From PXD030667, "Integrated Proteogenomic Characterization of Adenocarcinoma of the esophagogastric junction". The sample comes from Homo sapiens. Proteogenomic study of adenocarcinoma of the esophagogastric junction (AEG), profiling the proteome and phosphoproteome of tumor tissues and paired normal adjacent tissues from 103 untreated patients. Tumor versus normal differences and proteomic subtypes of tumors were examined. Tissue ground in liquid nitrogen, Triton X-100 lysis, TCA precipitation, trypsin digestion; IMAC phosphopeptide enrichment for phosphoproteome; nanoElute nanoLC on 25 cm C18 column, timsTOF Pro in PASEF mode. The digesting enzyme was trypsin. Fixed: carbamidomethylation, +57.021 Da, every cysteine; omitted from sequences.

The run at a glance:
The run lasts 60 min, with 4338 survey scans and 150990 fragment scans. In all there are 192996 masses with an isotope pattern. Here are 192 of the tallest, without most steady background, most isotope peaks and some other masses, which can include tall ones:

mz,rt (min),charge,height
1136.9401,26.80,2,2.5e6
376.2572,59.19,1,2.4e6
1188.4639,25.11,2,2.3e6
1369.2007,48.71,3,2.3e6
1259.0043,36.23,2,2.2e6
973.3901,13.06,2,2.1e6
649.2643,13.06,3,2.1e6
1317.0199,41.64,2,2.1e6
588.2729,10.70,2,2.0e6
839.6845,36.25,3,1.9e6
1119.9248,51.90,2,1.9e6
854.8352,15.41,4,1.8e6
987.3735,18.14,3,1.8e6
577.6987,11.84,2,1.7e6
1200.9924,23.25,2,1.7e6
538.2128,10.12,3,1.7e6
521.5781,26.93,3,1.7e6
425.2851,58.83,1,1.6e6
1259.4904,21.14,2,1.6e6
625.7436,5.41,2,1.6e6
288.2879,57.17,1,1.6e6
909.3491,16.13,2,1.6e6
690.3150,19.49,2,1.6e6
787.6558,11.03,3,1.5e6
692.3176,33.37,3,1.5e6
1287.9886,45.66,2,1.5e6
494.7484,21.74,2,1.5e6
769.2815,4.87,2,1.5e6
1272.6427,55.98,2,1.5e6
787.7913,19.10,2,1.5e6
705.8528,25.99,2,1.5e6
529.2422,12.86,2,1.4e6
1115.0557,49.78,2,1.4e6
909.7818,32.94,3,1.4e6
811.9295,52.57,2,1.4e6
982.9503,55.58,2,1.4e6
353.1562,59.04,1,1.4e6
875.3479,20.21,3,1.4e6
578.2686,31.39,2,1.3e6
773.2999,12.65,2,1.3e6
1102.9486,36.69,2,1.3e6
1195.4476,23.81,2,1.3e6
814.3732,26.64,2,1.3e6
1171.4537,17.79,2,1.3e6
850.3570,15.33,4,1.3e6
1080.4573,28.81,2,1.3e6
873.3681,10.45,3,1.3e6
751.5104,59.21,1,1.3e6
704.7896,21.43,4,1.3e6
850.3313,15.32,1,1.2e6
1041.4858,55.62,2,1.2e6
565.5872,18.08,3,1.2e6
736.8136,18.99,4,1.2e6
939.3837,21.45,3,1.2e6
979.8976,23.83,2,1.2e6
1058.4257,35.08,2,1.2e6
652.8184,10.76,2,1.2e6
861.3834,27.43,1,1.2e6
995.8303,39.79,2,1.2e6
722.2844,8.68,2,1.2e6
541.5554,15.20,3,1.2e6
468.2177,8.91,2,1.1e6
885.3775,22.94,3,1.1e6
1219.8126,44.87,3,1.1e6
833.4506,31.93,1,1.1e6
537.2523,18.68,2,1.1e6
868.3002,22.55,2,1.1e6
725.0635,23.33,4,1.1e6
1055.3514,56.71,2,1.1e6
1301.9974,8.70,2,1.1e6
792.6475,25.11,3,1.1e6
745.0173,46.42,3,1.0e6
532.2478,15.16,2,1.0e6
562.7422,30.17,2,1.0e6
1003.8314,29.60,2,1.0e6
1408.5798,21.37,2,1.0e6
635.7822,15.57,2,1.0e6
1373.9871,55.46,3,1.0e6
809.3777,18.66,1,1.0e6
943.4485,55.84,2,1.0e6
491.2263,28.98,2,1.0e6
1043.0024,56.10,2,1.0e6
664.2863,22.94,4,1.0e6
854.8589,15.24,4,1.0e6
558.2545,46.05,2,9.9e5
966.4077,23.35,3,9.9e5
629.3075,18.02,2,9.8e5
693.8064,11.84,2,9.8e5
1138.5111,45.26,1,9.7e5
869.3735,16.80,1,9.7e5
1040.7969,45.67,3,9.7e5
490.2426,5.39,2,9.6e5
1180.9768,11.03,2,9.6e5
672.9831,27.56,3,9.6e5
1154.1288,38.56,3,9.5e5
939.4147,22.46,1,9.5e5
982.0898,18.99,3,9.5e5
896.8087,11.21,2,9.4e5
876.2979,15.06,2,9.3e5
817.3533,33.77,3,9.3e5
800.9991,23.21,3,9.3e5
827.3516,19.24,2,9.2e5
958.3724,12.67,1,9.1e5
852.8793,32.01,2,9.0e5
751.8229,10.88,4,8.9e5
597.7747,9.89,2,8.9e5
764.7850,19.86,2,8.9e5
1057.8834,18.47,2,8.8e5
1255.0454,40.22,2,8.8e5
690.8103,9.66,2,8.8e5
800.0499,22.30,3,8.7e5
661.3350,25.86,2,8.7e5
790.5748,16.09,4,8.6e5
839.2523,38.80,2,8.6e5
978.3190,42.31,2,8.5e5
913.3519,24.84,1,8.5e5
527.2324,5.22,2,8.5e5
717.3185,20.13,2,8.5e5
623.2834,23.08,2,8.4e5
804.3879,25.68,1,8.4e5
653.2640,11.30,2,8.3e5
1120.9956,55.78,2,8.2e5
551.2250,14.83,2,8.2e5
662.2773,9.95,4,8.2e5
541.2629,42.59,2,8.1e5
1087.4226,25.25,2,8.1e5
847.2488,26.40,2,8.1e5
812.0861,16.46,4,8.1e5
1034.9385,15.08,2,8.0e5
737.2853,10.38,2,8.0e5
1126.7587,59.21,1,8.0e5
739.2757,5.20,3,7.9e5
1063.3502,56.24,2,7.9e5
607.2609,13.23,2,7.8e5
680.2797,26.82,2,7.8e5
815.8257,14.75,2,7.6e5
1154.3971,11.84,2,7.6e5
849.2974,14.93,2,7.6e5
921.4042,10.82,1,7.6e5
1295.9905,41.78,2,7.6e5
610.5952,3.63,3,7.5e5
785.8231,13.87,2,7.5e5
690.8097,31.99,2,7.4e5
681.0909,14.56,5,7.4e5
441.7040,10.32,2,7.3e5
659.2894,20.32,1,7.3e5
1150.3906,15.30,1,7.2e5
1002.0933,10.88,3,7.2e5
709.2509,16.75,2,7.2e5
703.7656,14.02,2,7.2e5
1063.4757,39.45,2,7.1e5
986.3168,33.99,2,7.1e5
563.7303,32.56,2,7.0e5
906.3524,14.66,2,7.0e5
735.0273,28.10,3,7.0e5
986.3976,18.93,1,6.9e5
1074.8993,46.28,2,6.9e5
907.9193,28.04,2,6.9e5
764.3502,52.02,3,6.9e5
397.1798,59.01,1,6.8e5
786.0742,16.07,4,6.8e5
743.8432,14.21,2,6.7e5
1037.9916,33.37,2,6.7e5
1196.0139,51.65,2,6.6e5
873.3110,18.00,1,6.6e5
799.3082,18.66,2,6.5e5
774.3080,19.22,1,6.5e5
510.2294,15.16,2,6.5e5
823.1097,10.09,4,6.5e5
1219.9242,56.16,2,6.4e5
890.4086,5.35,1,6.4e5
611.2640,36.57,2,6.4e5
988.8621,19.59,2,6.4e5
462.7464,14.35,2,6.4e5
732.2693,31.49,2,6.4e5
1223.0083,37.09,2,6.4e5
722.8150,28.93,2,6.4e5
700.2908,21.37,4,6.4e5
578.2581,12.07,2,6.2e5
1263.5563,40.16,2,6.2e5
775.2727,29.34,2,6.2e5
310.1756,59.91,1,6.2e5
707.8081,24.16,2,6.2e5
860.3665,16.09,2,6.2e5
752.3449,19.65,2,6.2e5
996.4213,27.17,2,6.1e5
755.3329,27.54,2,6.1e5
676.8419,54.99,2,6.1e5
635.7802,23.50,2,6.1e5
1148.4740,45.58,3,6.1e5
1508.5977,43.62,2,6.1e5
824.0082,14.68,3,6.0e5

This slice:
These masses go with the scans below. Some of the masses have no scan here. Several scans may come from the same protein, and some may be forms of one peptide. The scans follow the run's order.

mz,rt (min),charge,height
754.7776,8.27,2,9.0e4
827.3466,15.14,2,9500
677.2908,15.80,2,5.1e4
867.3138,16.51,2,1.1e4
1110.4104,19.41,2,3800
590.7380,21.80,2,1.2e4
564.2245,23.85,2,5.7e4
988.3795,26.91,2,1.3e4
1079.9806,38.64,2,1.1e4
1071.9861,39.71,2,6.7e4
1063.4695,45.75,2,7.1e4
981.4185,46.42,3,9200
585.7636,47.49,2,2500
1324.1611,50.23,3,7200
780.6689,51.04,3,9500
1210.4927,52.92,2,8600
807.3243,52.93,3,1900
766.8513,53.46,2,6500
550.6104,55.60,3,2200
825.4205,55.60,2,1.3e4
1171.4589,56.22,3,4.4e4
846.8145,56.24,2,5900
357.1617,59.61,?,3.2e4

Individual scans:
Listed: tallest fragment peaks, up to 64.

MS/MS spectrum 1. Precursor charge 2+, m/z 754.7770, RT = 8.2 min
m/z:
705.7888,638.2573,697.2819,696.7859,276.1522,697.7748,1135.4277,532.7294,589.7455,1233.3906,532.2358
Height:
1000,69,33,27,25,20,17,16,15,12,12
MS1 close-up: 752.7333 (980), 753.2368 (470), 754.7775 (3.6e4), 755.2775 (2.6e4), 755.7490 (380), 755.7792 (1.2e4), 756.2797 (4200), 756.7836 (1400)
Match: YS[Phospho]DDGNRETDEK 90%
Annotated peaks: 276.15 -> y2 | 532.24 -> y9++ | 589.75 -> y10++ | 1233.39 -> b10 | 1135.43 -> b10-H3PO4 | 705.79 -> parent-H3PO4++

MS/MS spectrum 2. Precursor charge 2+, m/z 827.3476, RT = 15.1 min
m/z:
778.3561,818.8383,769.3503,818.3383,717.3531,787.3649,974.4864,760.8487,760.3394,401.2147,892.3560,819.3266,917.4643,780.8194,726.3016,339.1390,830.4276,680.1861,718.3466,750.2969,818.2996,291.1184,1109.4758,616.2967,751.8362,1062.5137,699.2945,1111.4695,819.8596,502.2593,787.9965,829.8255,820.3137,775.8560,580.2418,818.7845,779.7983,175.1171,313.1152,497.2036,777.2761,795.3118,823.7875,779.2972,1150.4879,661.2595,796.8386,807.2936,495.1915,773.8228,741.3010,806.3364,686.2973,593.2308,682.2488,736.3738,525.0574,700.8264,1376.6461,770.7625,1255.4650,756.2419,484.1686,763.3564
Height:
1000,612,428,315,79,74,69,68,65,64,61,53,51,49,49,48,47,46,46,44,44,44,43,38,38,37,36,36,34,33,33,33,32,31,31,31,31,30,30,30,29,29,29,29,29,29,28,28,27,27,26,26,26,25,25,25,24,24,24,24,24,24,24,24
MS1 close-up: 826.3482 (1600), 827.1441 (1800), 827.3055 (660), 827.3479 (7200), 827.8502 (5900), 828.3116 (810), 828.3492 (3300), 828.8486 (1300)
Match: HSNS[Phospho]SSGSLTNTPER 35%; HSNSS[Phospho]SGSLTNTPER 35%; HSNSSS[Phospho]GSLTNTPER 25%
Positional isomers that this scan does not fully resolve.
Annotated peaks (first sequence): 175.12 -> y1 | 401.21 -> y3 | 502.26 -> y4 | 616.30 -> y5 | 717.35 -> y6 | 830.43 -> y7 | 917.46 -> y8 | 974.49 -> y9 | 339.14 -> b3 | 750.30 -> y14-NH3++ | 495.19 -> b5-H3PO4 | 778.36 -> parent-H3PO4++ | 818.34 -> parent-H2O++ | 818.84 -> parent-NH3++

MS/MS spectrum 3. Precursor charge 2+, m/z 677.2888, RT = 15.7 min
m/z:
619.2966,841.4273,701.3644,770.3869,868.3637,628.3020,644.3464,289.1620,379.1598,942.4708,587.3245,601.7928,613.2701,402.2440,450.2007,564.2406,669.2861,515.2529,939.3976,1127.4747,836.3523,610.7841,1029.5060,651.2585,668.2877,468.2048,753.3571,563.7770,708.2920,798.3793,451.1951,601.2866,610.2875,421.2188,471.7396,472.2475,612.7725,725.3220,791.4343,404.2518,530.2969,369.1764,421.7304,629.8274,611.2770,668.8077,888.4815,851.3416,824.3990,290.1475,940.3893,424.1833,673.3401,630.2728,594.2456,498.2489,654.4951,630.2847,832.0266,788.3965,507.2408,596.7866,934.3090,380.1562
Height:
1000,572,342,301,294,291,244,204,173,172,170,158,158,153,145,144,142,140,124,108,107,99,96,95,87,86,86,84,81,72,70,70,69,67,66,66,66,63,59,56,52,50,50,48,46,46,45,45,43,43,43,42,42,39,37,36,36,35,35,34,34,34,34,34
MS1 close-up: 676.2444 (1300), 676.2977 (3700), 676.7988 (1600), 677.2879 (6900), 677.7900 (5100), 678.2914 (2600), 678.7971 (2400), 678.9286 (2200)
Match: EPSTAS[Phospho]GGGQLNR 99%
Annotated peaks: 289.16 -> y2 | 402.24 -> y3 | 530.30 -> y4 | 587.32 -> y5 | 644.35 -> y6 | 701.36 -> y7 | 868.36 -> y8 | 939.40 -> y9 | 1127.47 -> y11 | 564.24 -> y11++ | 612.77 -> y12++ | 770.39 -> y8-H3PO4 | 851.34 -> y8-NH3 | 841.43 -> y9-H3PO4 | 421.22 -> y9-H3PO4++ | 942.47 -> y10-H3PO4 | 471.74 -> y10-H3PO4++ | 1029.51 -> y11-H3PO4 | 515.25 -> y11-H3PO4++ | 563.78 -> y12-H3PO4++ | 468.20 -> b5-H2O | 669.29 -> b8-H3PO4 | 628.30 -> parent-H3PO4++ | 668.29 -> parent-H2O++

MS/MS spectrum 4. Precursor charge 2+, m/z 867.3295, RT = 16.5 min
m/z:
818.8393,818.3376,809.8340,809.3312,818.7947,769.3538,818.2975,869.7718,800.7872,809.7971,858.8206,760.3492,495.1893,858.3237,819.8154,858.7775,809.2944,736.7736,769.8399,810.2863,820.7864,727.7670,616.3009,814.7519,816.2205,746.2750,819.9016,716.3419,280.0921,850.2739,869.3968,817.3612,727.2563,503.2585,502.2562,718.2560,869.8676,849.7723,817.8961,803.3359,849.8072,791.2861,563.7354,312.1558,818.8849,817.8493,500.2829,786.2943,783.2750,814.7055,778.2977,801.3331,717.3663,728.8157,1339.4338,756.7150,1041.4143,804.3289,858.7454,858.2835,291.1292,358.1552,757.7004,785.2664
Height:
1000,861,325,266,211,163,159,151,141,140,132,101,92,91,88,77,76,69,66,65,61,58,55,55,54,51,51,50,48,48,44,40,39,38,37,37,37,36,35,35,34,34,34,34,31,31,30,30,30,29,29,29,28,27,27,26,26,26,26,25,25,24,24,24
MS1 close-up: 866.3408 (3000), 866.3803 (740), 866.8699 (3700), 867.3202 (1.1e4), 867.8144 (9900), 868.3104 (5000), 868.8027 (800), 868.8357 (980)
Match: HSNSS[Phospho]SGS[Phospho]LTNTPER 15%; HS[Phospho]NSSSGS[Phospho]LTNTPER 10%; HSNS[Phospho]SSGS[Phospho]LTNTPER 10%; HSNSS[Phospho]S[Phospho]GSLTNTPER 10%
Positional isomers that this scan does not fully resolve.
Annotated peaks (first sequence): 502.26 -> y4 | 616.30 -> y5 | 717.37 -> y6 | 746.28 -> y13-H2O++ | 495.19 -> b5-H3PO4 | 818.34 -> parent-H3PO4++ | 858.32 -> parent-H2O++ | 858.82 -> parent-NH3++ | 818.84 -> parent-H3PO4++ isotope

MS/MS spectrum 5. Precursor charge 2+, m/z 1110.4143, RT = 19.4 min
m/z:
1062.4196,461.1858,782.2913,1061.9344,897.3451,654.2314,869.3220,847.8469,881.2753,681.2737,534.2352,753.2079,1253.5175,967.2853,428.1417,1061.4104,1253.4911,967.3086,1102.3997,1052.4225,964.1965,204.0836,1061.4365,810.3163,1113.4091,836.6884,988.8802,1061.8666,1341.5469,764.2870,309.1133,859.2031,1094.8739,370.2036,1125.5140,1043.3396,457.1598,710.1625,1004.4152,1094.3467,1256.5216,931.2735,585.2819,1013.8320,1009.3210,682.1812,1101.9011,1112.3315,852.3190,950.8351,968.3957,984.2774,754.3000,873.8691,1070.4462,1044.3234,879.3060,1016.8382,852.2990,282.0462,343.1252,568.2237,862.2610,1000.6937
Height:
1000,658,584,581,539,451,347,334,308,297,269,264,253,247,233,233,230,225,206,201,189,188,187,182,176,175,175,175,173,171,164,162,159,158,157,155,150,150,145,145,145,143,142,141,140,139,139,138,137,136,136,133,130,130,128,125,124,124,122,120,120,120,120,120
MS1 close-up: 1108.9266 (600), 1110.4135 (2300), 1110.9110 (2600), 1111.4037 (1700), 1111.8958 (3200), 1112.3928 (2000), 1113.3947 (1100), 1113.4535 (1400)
Match: DEGGS[Phospho]PEGASPSTASEM[Oxidation]EEEK 90%
Annotated peaks: 534.24 -> y4 | 681.27 -> y5 | 810.32 -> y6 | 897.35 -> y7 | 968.40 -> y8 | 1253.52 -> y11 | 847.85 -> y16++ | 967.31 -> b10 | 1052.42 -> y9-NH3 | 428.14 -> b5-H3PO4 | 654.23 -> b7-H3PO4 | 782.29 -> b9-H3PO4 | 862.26 -> b9-H2O | 869.32 -> b10-H3PO4 | 1061.44 -> parent-H3PO4++ | 1101.90 -> parent-NH3++ | 282.05 -> int(GGS[Phospho]) | 1102.40 -> parent-NH3++ isotope

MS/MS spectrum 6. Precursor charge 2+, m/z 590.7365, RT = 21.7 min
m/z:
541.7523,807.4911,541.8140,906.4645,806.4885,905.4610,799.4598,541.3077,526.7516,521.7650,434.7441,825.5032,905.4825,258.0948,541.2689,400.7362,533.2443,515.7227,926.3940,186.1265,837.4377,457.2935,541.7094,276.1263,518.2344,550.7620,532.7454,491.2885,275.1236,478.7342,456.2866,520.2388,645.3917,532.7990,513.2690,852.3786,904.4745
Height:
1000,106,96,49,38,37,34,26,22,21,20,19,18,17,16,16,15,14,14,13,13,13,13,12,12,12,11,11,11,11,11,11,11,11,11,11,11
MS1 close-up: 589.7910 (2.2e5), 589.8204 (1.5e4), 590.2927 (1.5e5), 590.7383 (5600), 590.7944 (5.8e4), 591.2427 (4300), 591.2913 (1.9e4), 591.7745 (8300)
Match: [Acetyl]-M[Oxidation]IGCGACEPK 40%
Annotated peaks: 533.24 -> y4

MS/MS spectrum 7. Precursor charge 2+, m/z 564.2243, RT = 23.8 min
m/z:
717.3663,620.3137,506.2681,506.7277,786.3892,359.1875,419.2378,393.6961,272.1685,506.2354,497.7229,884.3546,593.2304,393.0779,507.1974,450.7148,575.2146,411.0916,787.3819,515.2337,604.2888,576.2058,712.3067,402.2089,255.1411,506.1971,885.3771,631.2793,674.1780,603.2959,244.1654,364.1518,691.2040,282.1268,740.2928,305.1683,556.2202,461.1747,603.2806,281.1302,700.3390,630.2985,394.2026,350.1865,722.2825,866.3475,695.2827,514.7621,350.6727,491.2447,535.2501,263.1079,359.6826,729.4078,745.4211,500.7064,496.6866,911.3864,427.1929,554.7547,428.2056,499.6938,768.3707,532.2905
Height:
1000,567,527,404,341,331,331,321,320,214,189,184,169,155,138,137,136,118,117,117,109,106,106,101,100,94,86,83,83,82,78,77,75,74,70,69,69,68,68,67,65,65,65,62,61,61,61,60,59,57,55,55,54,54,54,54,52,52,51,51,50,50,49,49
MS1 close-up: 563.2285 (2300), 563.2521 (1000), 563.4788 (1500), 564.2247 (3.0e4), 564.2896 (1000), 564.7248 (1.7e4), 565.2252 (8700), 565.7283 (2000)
Match: ENS[Phospho]PNSFPR 99%
Annotated peaks: 272.17 -> y2 | 419.24 -> y3 | 506.27 -> y4 | 620.31 -> y5 | 717.37 -> y6 | 359.19 -> y6++ | 884.35 -> y7 | 411.09 -> b3 | 255.14 -> y2-NH3 | 402.21 -> y3-NH3 | 603.30 -> y5-NH3 | 700.34 -> y6-NH3 | 350.19 -> y6-H2O++ | 350.67 -> y6-NH3++ | 786.39 -> y7-H3PO4 | 866.35 -> y7-H2O | 393.70 -> y7-H3PO4++ | 450.71 -> y8-H3PO4++ | 393.08 -> b3-H2O | 691.20 -> b6-H2O | 515.23 -> parent-H3PO4++

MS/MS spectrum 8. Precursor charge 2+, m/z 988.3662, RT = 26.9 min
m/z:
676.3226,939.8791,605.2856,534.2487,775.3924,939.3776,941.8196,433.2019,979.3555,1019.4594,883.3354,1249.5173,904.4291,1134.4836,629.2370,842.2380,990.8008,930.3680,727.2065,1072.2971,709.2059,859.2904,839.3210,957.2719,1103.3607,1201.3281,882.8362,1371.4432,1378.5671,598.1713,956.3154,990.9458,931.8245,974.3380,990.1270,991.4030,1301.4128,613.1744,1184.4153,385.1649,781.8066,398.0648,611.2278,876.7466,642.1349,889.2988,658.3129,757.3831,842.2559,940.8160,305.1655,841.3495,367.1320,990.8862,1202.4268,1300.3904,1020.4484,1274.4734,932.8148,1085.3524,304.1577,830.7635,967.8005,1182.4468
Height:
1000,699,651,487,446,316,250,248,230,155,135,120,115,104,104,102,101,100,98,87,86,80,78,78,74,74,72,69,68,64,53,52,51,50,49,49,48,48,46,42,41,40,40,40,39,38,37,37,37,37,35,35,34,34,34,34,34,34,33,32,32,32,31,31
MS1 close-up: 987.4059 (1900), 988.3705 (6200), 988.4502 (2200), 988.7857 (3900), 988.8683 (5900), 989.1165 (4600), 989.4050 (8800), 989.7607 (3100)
Match: LSDS[Phospho]DEDDDEVAATEER 95%
Annotated peaks: 304.16 -> y2 | 433.20 -> y3 | 534.25 -> y4 | 605.29 -> y5 | 676.32 -> y6 | 775.39 -> y7 | 904.43 -> y8 | 1019.46 -> y9 | 1134.48 -> y10 | 1249.52 -> y11 | 1378.57 -> y12 | 931.82 -> y16++ | 598.17 -> b5 | 727.21 -> b6 | 842.24 -> b7 | 957.27 -> b8 | 1072.30 -> b9 | 1201.33 -> b10 | 1300.39 -> b11 | 1371.44 -> b12 | 658.31 -> y6-H2O | 757.38 -> y7-H2O | 781.81 -> y14-H3PO4++ | 839.32 -> y15-H3PO4++ | 882.84 -> y16-H3PO4++ | 385.16 -> b4-H3PO4 | 629.24 -> b6-H3PO4 | 709.21 -> b6-H2O | 859.29 -> b8-H3PO4 | 1103.36 -> b10-H3PO4 | 1202.43 -> b11-H3PO4 | 939.38 -> parent-H3PO4++ | 979.36 -> parent-H2O++ | 883.34 -> y16-H3PO4++ isotope | 939.88 -> parent-H3PO4++ isotope

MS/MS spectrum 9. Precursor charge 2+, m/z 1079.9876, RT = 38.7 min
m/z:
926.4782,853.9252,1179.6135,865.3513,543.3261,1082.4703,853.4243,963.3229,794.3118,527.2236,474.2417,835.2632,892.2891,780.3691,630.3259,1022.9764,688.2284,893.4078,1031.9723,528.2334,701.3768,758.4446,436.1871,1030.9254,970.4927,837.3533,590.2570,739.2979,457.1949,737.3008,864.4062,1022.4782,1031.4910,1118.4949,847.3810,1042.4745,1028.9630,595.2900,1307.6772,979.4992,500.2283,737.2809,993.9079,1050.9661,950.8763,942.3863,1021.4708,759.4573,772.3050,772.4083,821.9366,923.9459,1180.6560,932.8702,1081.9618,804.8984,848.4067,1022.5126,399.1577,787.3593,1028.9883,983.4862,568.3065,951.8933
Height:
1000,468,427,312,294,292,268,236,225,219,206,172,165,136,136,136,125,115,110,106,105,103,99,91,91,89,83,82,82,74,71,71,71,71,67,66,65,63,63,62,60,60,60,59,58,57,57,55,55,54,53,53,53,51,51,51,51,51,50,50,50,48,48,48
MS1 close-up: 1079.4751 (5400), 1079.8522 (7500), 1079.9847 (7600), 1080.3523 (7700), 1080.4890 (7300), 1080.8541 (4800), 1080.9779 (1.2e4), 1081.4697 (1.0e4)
Match: QSGT[Phospho]PPGM[Oxidation]GAPGVPGAAGVGGAGGR 65%; QS[Phospho]GTPPGM[Oxidation]GAPGVPGAAGVGGAGGR 25%
Positional isomers that this scan does not fully resolve.
Annotated peaks (first sequence): 474.24 -> y6 | 630.33 -> y8 | 772.41 -> y10 | 926.48 -> y12 | 1179.61 -> y15 | 1307.68 -> y17 | 804.90 -> y20++ | 853.42 -> y21++ | 688.23 -> b7-NH3 | 835.26 -> b8-NH3 | 892.29 -> b9-NH3 | 963.32 -> b10-NH3 | 527.22 -> int(PPGM[Oxidation]GA) | 853.93 -> y21++ isotope

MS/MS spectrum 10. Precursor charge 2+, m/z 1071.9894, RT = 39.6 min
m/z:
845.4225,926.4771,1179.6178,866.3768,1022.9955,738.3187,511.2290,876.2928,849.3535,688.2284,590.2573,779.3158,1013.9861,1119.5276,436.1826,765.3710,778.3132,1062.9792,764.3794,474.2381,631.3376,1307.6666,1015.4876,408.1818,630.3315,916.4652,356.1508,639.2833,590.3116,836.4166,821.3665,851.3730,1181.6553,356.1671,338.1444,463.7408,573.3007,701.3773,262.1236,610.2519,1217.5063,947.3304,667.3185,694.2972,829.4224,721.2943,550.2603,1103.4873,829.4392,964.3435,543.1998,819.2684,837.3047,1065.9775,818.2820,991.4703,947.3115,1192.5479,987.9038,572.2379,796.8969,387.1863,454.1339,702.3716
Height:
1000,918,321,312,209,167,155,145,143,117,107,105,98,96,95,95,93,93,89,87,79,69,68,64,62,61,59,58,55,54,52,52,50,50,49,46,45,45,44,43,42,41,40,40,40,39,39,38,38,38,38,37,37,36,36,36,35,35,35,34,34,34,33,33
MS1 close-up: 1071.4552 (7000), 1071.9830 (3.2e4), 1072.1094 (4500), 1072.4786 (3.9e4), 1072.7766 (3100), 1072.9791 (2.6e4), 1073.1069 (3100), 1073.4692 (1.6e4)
Match: QSGT[Phospho]PPGMGAPGVPGAAGVGGAGGR 60%; QS[Phospho]GTPPGMGAPGVPGAAGVGGAGGR 30%
Positional isomers that this scan does not fully resolve.
Annotated peaks (first sequence): 474.24 -> y6 | 573.30 -> y7 | 630.33 -> y8 | 701.38 -> y9 | 829.42 -> y11 | 926.48 -> y12 | 463.74 -> y12++ | 1179.62 -> y15 | 590.31 -> y15++ | 1307.67 -> y17 | 796.90 -> y20++ | 845.42 -> y21++ | 454.13 -> b4 | 964.34 -> b10 | 1217.51 -> b13 | 356.15 -> b4-H3PO4 | 550.26 -> b6-H3PO4 | 688.23 -> b7-NH3 | 738.32 -> b8-H3PO4 | 818.28 -> b8-H2O | 819.27 -> b8-NH3 | 876.29 -> b9-NH3 | 866.38 -> b10-H3PO4 | 947.33 -> b10-NH3 | 1119.53 -> b13-H3PO4 | 1023.00 -> parent-H3PO4++ | 1062.98 -> parent-H2O++ | 511.23 -> int(PPGMGA)

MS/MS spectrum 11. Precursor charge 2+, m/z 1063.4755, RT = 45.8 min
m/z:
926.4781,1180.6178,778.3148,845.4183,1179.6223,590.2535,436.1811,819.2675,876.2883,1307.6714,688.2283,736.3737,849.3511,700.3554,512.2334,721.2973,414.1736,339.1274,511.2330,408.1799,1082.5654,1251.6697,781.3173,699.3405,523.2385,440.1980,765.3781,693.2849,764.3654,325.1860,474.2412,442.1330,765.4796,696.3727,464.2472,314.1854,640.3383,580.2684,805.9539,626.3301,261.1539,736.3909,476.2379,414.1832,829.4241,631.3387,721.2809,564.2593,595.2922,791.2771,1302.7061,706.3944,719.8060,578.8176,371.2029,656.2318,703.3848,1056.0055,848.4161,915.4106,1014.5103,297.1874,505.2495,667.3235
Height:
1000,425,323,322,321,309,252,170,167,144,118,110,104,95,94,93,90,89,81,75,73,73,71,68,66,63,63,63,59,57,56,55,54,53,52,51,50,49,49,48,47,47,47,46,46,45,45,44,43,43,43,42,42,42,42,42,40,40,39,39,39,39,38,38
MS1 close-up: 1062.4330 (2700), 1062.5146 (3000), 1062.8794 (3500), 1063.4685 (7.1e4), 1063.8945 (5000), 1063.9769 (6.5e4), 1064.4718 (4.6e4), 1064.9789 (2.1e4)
Match: [Gln->pyro-Glu]-QSGT[Phospho]PPGMGAPGVPGAAGVGGAGGR 80%; [Gln->pyro-Glu]-QS[Phospho]GTPPGMGAPGVPGAAGVGGAGGR 10%
Positional isomers that this scan does not fully resolve.
Annotated peaks (first sequence): 474.24 -> y6 | 829.42 -> y11 | 926.48 -> y12 | 1082.57 -> y14 | 1179.62 -> y15 | 1307.67 -> y17 | 845.42 -> y21++ | 688.23 -> b7 | 819.27 -> b8 | 876.29 -> b9 | 339.13 -> b4-H3PO4 | 436.18 -> b5-H3PO4 | 590.25 -> b7-H3PO4 | 721.30 -> b8-H3PO4 | 778.31 -> b9-H3PO4 | 849.35 -> b10-H3PO4 | 791.28 -> a8 | 325.19 -> int(APGV) | 511.23 -> int(PPGMGA) | 1180.62 -> y15 isotope

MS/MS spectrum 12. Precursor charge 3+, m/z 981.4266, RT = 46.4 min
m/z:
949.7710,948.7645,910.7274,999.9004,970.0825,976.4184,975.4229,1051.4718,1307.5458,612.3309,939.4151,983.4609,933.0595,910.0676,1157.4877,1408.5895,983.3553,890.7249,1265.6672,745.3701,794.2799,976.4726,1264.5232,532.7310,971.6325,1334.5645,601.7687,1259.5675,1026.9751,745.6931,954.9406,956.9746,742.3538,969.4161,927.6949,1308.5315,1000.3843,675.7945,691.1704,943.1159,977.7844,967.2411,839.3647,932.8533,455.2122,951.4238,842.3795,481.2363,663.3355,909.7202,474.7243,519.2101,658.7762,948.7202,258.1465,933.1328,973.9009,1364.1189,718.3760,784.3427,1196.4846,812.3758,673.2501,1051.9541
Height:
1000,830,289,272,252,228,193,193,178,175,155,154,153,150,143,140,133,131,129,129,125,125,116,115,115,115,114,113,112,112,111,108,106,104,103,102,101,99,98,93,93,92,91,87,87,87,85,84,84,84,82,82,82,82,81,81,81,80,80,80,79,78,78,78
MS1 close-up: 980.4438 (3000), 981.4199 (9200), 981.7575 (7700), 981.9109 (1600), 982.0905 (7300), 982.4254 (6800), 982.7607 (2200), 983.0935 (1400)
Match: AGSISTLDSLDFARY[Phospho]SDDGNRETDEK 30%; AGSISTLDSLDFARYS[Phospho]DDGNRETDEK 15%; AGSISTLDS[Phospho]LDFARYSDDGNRETDEK 10%; AGSIS[Phospho]TLDSLDFARYSDDGNRETDEK 5%
Positional isomers that this scan does not fully resolve.
Annotated peaks (first sequence): 474.72 -> y8++ | 1307.55 -> y22++ | 1364.12 -> y23++ | 745.37 -> b8 | 839.36 -> b15++ | 258.15 -> y2-H2O | 612.33 -> b7-H2O | 948.76 -> parent-H3PO4+++ | 975.42 -> parent-H2O+++

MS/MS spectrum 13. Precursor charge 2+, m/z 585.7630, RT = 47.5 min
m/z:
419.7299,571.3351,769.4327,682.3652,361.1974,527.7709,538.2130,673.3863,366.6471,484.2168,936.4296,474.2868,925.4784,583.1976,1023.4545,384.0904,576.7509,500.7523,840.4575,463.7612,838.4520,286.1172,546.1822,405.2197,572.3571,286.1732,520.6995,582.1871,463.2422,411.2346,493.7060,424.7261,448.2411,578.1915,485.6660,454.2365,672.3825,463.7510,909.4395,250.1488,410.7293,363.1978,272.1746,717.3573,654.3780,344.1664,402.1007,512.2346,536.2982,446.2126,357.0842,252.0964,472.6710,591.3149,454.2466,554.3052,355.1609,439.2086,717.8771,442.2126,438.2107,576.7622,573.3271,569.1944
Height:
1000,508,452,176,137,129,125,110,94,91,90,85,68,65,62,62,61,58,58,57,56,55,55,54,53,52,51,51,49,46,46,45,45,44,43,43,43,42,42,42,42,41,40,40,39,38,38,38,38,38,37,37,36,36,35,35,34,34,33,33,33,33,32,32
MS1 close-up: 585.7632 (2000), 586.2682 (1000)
Match: FSS[Phospho]PTPLWR 99%
Annotated peaks: 361.20 -> y2 | 474.29 -> y3 | 571.34 -> y4 | 286.17 -> y4++ | 672.38 -> y5 | 769.43 -> y6 | 936.43 -> y7 | 1023.45 -> y8 | 512.23 -> y8++ | 402.10 -> b3 | 344.17 -> y2-NH3 | 554.31 -> y4-NH3 | 654.38 -> y5-H2O | 838.45 -> y7-H3PO4 | 419.73 -> y7-H3PO4++ | 925.48 -> y8-H3PO4 | 463.24 -> y8-H3PO4++ | 384.09 -> b3-H2O | 582.19 -> b5-H2O | 576.76 -> parent-H2O++

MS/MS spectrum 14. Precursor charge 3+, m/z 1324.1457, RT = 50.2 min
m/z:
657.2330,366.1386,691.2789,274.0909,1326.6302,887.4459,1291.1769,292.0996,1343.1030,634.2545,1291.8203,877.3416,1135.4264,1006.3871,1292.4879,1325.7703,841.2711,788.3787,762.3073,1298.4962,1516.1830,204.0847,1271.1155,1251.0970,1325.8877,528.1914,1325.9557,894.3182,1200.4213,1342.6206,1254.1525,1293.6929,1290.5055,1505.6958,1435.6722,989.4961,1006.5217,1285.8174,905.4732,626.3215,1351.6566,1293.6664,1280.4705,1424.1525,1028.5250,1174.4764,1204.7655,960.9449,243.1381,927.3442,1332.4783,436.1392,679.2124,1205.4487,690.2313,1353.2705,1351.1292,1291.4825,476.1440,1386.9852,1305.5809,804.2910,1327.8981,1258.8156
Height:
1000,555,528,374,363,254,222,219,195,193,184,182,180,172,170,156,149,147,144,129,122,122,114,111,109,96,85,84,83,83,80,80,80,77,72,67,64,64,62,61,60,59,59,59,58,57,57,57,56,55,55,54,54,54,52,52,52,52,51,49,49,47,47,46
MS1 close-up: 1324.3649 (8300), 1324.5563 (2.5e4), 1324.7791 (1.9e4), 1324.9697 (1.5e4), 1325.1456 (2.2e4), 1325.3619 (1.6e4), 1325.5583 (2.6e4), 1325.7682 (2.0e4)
Match: IEPPTSYVSDGCADGEES[Phospho]DCLT[Phospho]EYEEDAGPDCSR 35%; IEPPTSYVS[Phospho]DGCADGEES[Phospho]DCLTEYEEDAGPDCSR 30%; IEPPTSYVS[Phospho]DGCADGEESDCLT[Phospho]EYEEDAGPDCSR 25%
Positional isomers that this scan does not fully resolve.
Annotated peaks (first sequence): 634.25 -> y5 | 691.28 -> y6 | 762.31 -> y7 | 877.34 -> y8 | 1006.39 -> y9 | 1135.43 -> y10 | 1298.50 -> y11 | 788.38 -> b7 | 887.45 -> b8 | 1280.47 -> y11-H2O | 1291.48 -> parent-H3PO4+++ | 1291.82 -> parent-H3PO4+++ isotope

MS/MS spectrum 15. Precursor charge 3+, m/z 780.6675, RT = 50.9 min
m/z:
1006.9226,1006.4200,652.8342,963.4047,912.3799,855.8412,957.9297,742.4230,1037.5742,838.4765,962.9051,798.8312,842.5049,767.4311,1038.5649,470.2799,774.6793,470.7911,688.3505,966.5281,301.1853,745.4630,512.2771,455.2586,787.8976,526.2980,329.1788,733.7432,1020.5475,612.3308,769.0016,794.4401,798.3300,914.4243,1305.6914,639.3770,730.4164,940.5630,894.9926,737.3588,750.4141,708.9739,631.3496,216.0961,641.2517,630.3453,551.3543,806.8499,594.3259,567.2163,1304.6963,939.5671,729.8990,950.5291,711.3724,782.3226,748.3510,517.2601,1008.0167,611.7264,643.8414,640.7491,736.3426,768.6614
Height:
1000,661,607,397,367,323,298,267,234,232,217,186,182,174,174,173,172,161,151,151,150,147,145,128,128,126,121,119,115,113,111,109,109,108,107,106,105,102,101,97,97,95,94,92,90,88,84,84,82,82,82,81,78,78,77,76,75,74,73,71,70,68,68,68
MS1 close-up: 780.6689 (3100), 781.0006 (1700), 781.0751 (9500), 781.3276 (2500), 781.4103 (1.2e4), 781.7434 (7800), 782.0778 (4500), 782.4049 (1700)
Match: AGSISTLDSLDFARY[Phospho]SDDGNR 65%; AGSISTLDSLDFARYS[Phospho]DDGNR 25%
Positional isomers that this scan does not fully resolve.
Annotated peaks (first sequence): 567.22 -> y9++ | 640.75 -> y10++ | 798.33 -> y13++ | 855.84 -> y14++ | 912.38 -> y15++ | 962.91 -> y16++ | 1006.42 -> y17++ | 708.97 -> y18+++ | 216.10 -> b3 | 329.18 -> b4 | 517.26 -> b6 | 630.35 -> b7 | 612.33 -> b7-H2O | 301.19 -> a4 | 774.68 -> parent-H2O+++ | 641.25 -> y10++ isotope | 798.83 -> y13++ isotope | 963.40 -> y16++ isotope | 1006.92 -> y17++ isotope

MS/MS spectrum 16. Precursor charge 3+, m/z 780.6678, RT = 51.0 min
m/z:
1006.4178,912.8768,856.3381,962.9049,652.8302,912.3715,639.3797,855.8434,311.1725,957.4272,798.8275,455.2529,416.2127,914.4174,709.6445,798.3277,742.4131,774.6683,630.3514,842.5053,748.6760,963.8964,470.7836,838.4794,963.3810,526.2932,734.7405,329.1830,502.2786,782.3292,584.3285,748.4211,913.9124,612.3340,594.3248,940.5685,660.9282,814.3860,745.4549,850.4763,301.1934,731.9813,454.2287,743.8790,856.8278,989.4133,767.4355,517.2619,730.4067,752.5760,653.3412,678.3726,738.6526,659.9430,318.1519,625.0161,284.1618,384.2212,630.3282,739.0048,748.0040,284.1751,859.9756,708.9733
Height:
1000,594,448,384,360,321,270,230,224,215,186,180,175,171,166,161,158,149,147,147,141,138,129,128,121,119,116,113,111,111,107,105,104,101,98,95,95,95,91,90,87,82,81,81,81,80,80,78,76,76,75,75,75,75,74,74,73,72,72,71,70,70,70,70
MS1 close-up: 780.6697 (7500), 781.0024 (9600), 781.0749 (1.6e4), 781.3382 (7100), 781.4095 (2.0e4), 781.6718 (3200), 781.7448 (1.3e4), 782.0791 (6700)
Match: AGSISTLDSLDFARY[Phospho]SDDGNR 45%; AGSISTLDSLDFARYS[Phospho]DDGNR 45%
Positional isomers that this scan does not fully resolve.
Annotated peaks (first sequence): 798.33 -> y13++ | 855.84 -> y14++ | 912.37 -> y15++ | 962.90 -> y16++ | 1006.42 -> y17++ | 329.18 -> b4 | 416.21 -> b5 | 517.26 -> b6 | 630.35 -> b7 | 311.17 -> b4-H2O | 612.33 -> b7-H2O | 814.39 -> b9-H2O | 989.41 -> b18-NH3++ | 748.00 -> parent-H3PO4+++ | 774.67 -> parent-H2O+++ | 798.83 -> y13++ isotope | 856.34 -> y14++ isotope | 912.88 -> y15++ isotope

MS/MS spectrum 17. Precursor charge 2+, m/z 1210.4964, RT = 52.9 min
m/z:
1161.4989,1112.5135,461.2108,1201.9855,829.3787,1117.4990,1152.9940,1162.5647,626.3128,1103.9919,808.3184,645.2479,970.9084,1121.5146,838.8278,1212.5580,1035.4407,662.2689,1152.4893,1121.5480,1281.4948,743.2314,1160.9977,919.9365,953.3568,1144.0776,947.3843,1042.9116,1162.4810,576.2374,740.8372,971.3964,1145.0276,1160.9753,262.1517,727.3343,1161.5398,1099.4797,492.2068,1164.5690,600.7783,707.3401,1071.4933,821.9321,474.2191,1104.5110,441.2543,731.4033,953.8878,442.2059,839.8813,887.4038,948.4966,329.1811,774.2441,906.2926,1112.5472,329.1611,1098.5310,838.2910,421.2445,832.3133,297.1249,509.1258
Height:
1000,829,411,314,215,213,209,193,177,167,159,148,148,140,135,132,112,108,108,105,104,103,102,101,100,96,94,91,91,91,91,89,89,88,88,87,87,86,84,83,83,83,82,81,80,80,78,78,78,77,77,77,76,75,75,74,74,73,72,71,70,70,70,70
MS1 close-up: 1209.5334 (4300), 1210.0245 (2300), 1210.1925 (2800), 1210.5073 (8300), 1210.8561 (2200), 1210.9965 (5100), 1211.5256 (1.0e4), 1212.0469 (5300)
Match: AGSISTLDS[Phospho]LDFARYS[Phospho]DDGNR 45%; AGSIS[Phospho]TLDSLDFARYS[Phospho]DDGNR 25%; AGSIST[Phospho]LDSLDFARYS[Phospho]DDGNR 10%
Positional isomers that this scan does not fully resolve.
Annotated peaks (first sequence): 461.21 -> y4 | 576.24 -> y5 | 743.23 -> y6 | 906.29 -> y7 | 329.18 -> b4 | 329.16 -> y3-NH3 | 645.25 -> y6-H3PO4 | 808.32 -> y7-H3PO4 | 1035.44 -> y9-H3PO4 | 953.89 -> y16-H3PO4++ | 971.40 -> b17-H2O++ | 1161.50 -> parent-H3PO4++ | 1201.99 -> parent-NH3++

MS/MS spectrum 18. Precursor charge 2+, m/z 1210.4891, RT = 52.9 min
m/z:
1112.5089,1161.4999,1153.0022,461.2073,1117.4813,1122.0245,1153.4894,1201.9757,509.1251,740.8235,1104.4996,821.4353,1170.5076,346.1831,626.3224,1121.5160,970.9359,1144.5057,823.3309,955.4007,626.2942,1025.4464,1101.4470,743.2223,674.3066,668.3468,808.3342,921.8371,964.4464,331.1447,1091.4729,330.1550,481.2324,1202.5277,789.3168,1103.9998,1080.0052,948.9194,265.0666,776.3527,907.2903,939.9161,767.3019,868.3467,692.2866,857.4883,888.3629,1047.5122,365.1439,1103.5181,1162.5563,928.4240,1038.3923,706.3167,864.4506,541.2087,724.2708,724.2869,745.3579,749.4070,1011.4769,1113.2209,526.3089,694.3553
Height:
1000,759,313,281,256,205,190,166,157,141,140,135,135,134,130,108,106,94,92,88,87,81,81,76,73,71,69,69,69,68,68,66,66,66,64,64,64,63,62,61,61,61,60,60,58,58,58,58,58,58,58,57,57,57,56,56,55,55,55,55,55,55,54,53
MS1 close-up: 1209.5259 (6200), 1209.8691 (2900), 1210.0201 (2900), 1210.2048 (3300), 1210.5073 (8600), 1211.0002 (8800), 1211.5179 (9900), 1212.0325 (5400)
Match: AGSISTLDS[Phospho]LDFARYS[Phospho]DDGNR 60%; AGSISTLDS[Phospho]LDFARY[Phospho]SDDGNR 15%; AGSISTLDSLDFARY[Phospho]S[Phospho]DDGNR 10%
Positional isomers that this scan does not fully resolve.
Annotated peaks (first sequence): 346.18 -> y3 | 461.21 -> y4 | 743.22 -> y6 | 745.36 -> b8 | 1025.45 -> b10 | 808.33 -> y7-H3PO4 | 789.32 -> y13-H3PO4++ | 1161.50 -> parent-H3PO4++ | 1201.98 -> parent-NH3++

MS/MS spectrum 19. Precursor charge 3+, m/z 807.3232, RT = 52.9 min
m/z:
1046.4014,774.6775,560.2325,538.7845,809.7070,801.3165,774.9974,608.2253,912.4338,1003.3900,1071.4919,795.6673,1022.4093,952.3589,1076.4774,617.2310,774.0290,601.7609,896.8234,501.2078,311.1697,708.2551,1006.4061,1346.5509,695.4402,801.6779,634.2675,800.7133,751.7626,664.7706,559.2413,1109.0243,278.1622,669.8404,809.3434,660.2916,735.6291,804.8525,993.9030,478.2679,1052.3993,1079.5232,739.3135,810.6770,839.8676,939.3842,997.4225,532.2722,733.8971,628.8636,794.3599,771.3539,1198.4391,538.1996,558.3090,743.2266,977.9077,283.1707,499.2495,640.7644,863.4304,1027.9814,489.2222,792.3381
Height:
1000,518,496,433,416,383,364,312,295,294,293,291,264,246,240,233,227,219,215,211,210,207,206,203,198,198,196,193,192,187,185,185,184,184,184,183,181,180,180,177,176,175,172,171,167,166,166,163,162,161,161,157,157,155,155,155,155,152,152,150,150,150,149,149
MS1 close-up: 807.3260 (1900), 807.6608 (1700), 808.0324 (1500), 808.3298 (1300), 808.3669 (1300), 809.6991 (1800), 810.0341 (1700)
Match: AGSISTLDS[Phospho]LDFARYS[Phospho]DDGNR 35%; AGSISTLDS[Phospho]LDFARY[Phospho]SDDGNR 5%; AGSISTLDSLDFARY[Phospho]S[Phospho]DDGNR 5%
Positional isomers that this scan does not fully resolve.
Annotated peaks (first sequence): 743.23 -> y6 | 640.76 -> y10++ | 952.36 -> y15++ | 1046.40 -> y17++ | 993.90 -> y16-H2O++ | 997.42 -> y17-H3PO4++ | 311.17 -> b4-H2O | 499.25 -> b6-H2O | 774.68 -> parent-H3PO4+++ | 801.32 -> parent-H2O+++

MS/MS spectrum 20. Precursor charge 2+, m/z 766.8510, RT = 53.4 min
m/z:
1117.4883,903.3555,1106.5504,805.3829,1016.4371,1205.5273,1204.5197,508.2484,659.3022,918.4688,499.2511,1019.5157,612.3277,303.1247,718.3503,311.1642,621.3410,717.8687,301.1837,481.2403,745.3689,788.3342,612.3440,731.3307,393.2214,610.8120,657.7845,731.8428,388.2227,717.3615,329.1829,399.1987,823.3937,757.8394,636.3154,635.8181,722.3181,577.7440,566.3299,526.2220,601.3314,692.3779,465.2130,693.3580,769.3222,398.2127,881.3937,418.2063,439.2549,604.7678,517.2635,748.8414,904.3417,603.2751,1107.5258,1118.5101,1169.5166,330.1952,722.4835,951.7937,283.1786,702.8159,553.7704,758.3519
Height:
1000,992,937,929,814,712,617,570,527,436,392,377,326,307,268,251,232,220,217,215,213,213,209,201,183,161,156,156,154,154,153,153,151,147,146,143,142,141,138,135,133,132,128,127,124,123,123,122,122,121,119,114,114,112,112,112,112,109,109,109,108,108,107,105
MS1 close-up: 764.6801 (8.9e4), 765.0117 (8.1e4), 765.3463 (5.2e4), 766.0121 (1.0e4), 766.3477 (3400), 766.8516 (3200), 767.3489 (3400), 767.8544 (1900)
Match: AGSISTLDS[Phospho]LDFAR 99%
Annotated peaks: 393.22 -> y3 | 508.25 -> y4 | 621.34 -> y5 | 788.33 -> y6 | 903.36 -> y7 | 1016.44 -> y8 | 1117.49 -> y9 | 1204.52 -> y10 | 659.30 -> y11++ | 702.82 -> y12++ | 731.33 -> y13++ | 329.18 -> b4 | 517.26 -> b6 | 745.37 -> b8 | 805.38 -> y7-H3PO4 | 918.47 -> y8-H3PO4 | 1019.52 -> y9-H3PO4 | 1106.55 -> y10-H3PO4 | 553.77 -> y10-H3PO4++ | 722.32 -> y13-H2O++ | 311.16 -> b4-H2O | 499.25 -> b6-H2O | 612.33 -> b7-H2O | 301.18 -> a4 | 717.87 -> parent-H3PO4++ | 757.84 -> parent-H2O++ | 1205.53 -> y10 isotope

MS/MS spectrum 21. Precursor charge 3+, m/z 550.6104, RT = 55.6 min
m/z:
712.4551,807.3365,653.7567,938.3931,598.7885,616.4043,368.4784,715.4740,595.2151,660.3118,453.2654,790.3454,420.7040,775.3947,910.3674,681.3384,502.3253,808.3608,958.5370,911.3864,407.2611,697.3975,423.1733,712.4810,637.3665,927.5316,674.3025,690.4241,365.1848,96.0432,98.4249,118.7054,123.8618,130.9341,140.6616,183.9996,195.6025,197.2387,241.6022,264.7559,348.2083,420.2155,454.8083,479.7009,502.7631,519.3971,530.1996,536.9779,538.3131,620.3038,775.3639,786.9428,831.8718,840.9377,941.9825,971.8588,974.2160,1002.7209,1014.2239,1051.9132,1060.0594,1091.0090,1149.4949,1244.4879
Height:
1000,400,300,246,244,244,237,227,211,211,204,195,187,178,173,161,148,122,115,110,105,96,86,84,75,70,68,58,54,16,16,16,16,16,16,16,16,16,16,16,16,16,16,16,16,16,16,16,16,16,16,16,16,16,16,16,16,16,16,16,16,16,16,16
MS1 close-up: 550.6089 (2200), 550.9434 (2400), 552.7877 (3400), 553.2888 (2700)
Match: unassigned

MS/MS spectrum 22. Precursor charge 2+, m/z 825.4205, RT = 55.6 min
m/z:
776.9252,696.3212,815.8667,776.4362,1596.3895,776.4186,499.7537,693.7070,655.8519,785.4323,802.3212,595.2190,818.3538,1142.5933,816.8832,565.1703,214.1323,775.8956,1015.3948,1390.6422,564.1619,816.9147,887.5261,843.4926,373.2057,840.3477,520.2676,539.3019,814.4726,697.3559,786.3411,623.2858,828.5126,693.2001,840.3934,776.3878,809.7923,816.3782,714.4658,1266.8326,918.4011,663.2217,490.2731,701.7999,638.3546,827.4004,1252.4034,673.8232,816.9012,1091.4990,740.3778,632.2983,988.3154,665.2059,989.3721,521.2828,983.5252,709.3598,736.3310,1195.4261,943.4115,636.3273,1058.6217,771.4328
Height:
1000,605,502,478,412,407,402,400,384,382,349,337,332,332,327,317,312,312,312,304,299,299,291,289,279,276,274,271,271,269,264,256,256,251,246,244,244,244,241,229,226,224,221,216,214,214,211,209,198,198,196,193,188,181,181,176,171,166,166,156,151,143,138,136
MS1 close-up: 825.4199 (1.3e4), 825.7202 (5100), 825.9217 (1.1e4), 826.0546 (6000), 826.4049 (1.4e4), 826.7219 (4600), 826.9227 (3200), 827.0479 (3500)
Match: GRLT[Phospho]PSDMPLLELK 30%
Annotated peaks: 843.49 -> y7 | 1142.59 -> y10 | 214.13 -> b2 | 1390.64 -> b12 | 709.36 -> b7-H3PO4 | 840.39 -> b8-H3PO4 | 776.44 -> parent-H3PO4++ | 816.90 -> parent-NH3++

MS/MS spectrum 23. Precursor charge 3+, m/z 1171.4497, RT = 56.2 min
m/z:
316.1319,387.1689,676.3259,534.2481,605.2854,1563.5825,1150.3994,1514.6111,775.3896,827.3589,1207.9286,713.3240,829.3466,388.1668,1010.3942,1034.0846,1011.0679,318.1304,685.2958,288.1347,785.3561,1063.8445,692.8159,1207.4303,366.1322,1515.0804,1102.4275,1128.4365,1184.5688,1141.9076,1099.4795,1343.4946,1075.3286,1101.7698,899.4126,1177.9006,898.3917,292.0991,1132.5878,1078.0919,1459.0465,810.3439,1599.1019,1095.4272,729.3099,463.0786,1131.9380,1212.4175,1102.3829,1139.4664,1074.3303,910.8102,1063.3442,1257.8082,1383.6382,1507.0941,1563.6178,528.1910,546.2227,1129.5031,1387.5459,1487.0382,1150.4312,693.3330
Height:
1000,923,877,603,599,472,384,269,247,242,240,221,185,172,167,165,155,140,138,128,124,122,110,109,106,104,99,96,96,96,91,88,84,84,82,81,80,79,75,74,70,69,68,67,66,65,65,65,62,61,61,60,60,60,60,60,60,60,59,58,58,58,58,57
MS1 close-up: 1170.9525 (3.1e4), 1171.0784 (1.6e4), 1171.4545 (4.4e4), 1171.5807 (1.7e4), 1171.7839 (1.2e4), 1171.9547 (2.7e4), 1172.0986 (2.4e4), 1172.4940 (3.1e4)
Against scan 8, the neutral mass is about 1536.61 Da heavier. Shared peaks include scan 8's y4, y5, y6 and y7.
Match: [Acetyl]-AAMAPGGSGSGGGVNPFLS[Phospho]DS[Phospho]DEDDDEVAATEER 90%
Annotated peaks: 534.25 -> y4 | 605.29 -> y5 | 676.33 -> y6 | 775.39 -> y7 | 1150.40 -> y19++ | 1207.43 -> y20++ | 1563.58 -> y30++ | 1599.10 -> y31++ | 316.13 -> b3 | 387.17 -> b4 | 685.30 -> b8 | 829.35 -> b10 | 1099.48 -> b14 | 1141.91 -> y19-NH3++ | 1514.61 -> y30-H3PO4++ | 288.13 -> a3 | 1207.93 -> y20++ isotope

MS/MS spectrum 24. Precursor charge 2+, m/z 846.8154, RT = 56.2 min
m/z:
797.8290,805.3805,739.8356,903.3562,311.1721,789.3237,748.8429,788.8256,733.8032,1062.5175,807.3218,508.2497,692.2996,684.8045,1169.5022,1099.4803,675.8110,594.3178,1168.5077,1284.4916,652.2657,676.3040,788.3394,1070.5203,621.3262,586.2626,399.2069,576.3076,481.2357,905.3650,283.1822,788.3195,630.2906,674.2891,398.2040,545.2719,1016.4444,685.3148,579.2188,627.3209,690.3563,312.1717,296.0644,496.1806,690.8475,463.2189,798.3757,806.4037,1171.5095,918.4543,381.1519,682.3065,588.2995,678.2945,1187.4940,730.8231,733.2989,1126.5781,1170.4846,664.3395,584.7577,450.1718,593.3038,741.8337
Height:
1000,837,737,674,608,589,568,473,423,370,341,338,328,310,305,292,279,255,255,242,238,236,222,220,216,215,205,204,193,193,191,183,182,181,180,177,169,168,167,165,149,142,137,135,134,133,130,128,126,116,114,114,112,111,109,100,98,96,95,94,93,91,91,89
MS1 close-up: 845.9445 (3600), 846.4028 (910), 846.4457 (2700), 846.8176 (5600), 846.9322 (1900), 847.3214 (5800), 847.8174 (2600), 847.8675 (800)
Compared with scan 20, the neutral mass is about 159.93 Da heavier. Shared peaks include that scan's y4, y6, y7 and y8.
Match: AGS[Phospho]IST[Phospho]LDS[Phospho]LDFAR 85%; AGS[Phospho]IS[Phospho]TLDS[Phospho]LDFAR 5%
Positional isomers that this scan does not fully resolve.
Annotated peaks (first sequence): 508.25 -> y4 | 788.34 -> y6 | 903.36 -> y7 | 1016.44 -> y8 | 1284.49 -> y10 | 296.06 -> b3 | 496.18 -> b5 | 690.36 -> y6-H3PO4 | 805.38 -> y7-H3PO4 | 1099.48 -> y9-H3PO4 | 733.80 -> y12-H3PO4++ | 311.17 -> b4-H3PO4 | 398.20 -> b5-H3PO4 | 579.22 -> b6-H3PO4 | 692.30 -> b7-H3PO4 | 807.32 -> b8-H3PO4 | 797.83 -> parent-H3PO4++

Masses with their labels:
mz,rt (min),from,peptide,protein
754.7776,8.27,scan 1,YS[Phospho]DDGNRETDEK,RELCH
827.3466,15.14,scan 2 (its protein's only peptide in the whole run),HSNS[Phospho]SSGSLTNTPER (site uncertain),MFSD14B (rests on one peptide)
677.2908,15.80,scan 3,EPSTAS[Phospho]GGGQLNR,RELCH
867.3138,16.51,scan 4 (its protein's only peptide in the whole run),HSNSS[Phospho]SGS[Phospho]LTNTPER (only a guess),"MFSD14B, if the peptide is right (rests on one peptide)"
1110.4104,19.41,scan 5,DEGGS[Phospho]PEGASPSTASEM[Oxidation]EEEK,PNPLA6
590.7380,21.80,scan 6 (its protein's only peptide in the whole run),[Acetyl]-M[Oxidation]IGCGACEPK (only a guess),"CNNM2, if the peptide is right (rests on one peptide)"
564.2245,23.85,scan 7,ENS[Phospho]PNSFPR,RELCH
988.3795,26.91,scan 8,LSDS[Phospho]DEDDDEVAATEER,RELCH
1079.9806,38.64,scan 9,QSGT[Phospho]PPGM[Oxidation]GAPGVPGAAGVGGAGGR (site uncertain),RELCH
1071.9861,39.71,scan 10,QSGT[Phospho]PPGMGAPGVPGAAGVGGAGGR (site uncertain),RELCH
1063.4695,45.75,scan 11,[Gln->pyro-Glu]-QSGT[Phospho]PPGMGAPGVPGAAGVGGAGGR (site uncertain),RELCH
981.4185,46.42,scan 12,AGSISTLDSLDFARY[Phospho]SDDGNRETDEK (only a guess),"RELCH, if the peptide is right"
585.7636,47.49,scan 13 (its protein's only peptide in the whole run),FSS[Phospho]PTPLWR,ADCK5 (rests on one peptide)
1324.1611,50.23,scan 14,IEPPTSYVSDGCADGEES[Phospho]DCLT[Phospho]EYEEDAGPDCSR (site uncertain),PNPLA6
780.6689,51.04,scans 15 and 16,AGSISTLDSLDFARY[Phospho]SDDGNR (site uncertain),RELCH
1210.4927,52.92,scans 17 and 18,AGSISTLDS[Phospho]LDFARYS[Phospho]DDGNR (site uncertain),RELCH
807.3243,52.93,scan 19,AGSISTLDS[Phospho]LDFARYS[Phospho]DDGNR (only a guess),"RELCH, if the peptide is right"
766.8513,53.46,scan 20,AGSISTLDS[Phospho]LDFAR,RELCH
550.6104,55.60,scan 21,unlabelled,-
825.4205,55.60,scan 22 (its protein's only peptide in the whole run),GRLT[Phospho]PSDMPLLELK (only a guess),"ASCC2, if the peptide is right (rests on one peptide)"
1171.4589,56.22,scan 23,[Acetyl]-AAMAPGGSGSGGGVNPFLS[Phospho]DS[Phospho]DEDDDEVAATEER,RELCH
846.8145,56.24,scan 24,AGS[Phospho]IST[Phospho]LDS[Phospho]LDFAR (site uncertain),RELCH
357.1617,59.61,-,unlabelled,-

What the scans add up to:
- Scans 1, 3, 7, 8, 9, 10, 11, 15, 16, 18, 20, 23 and 24: 8 peptides of RAB11-binding protein RELCH (RELCH, Q9P260). These scans cover residues 2-35, 140-203 and 451-459 of its 1216 residues. Scans 12, 17 and 19 may belong here too.
- Scans 5 and 14: 2 peptides of Patatin-like phospholipase domain-containing protein 6 (PNPLA6, Q8IY17). These scans cover residues 1301-1355 of its 1375 residues.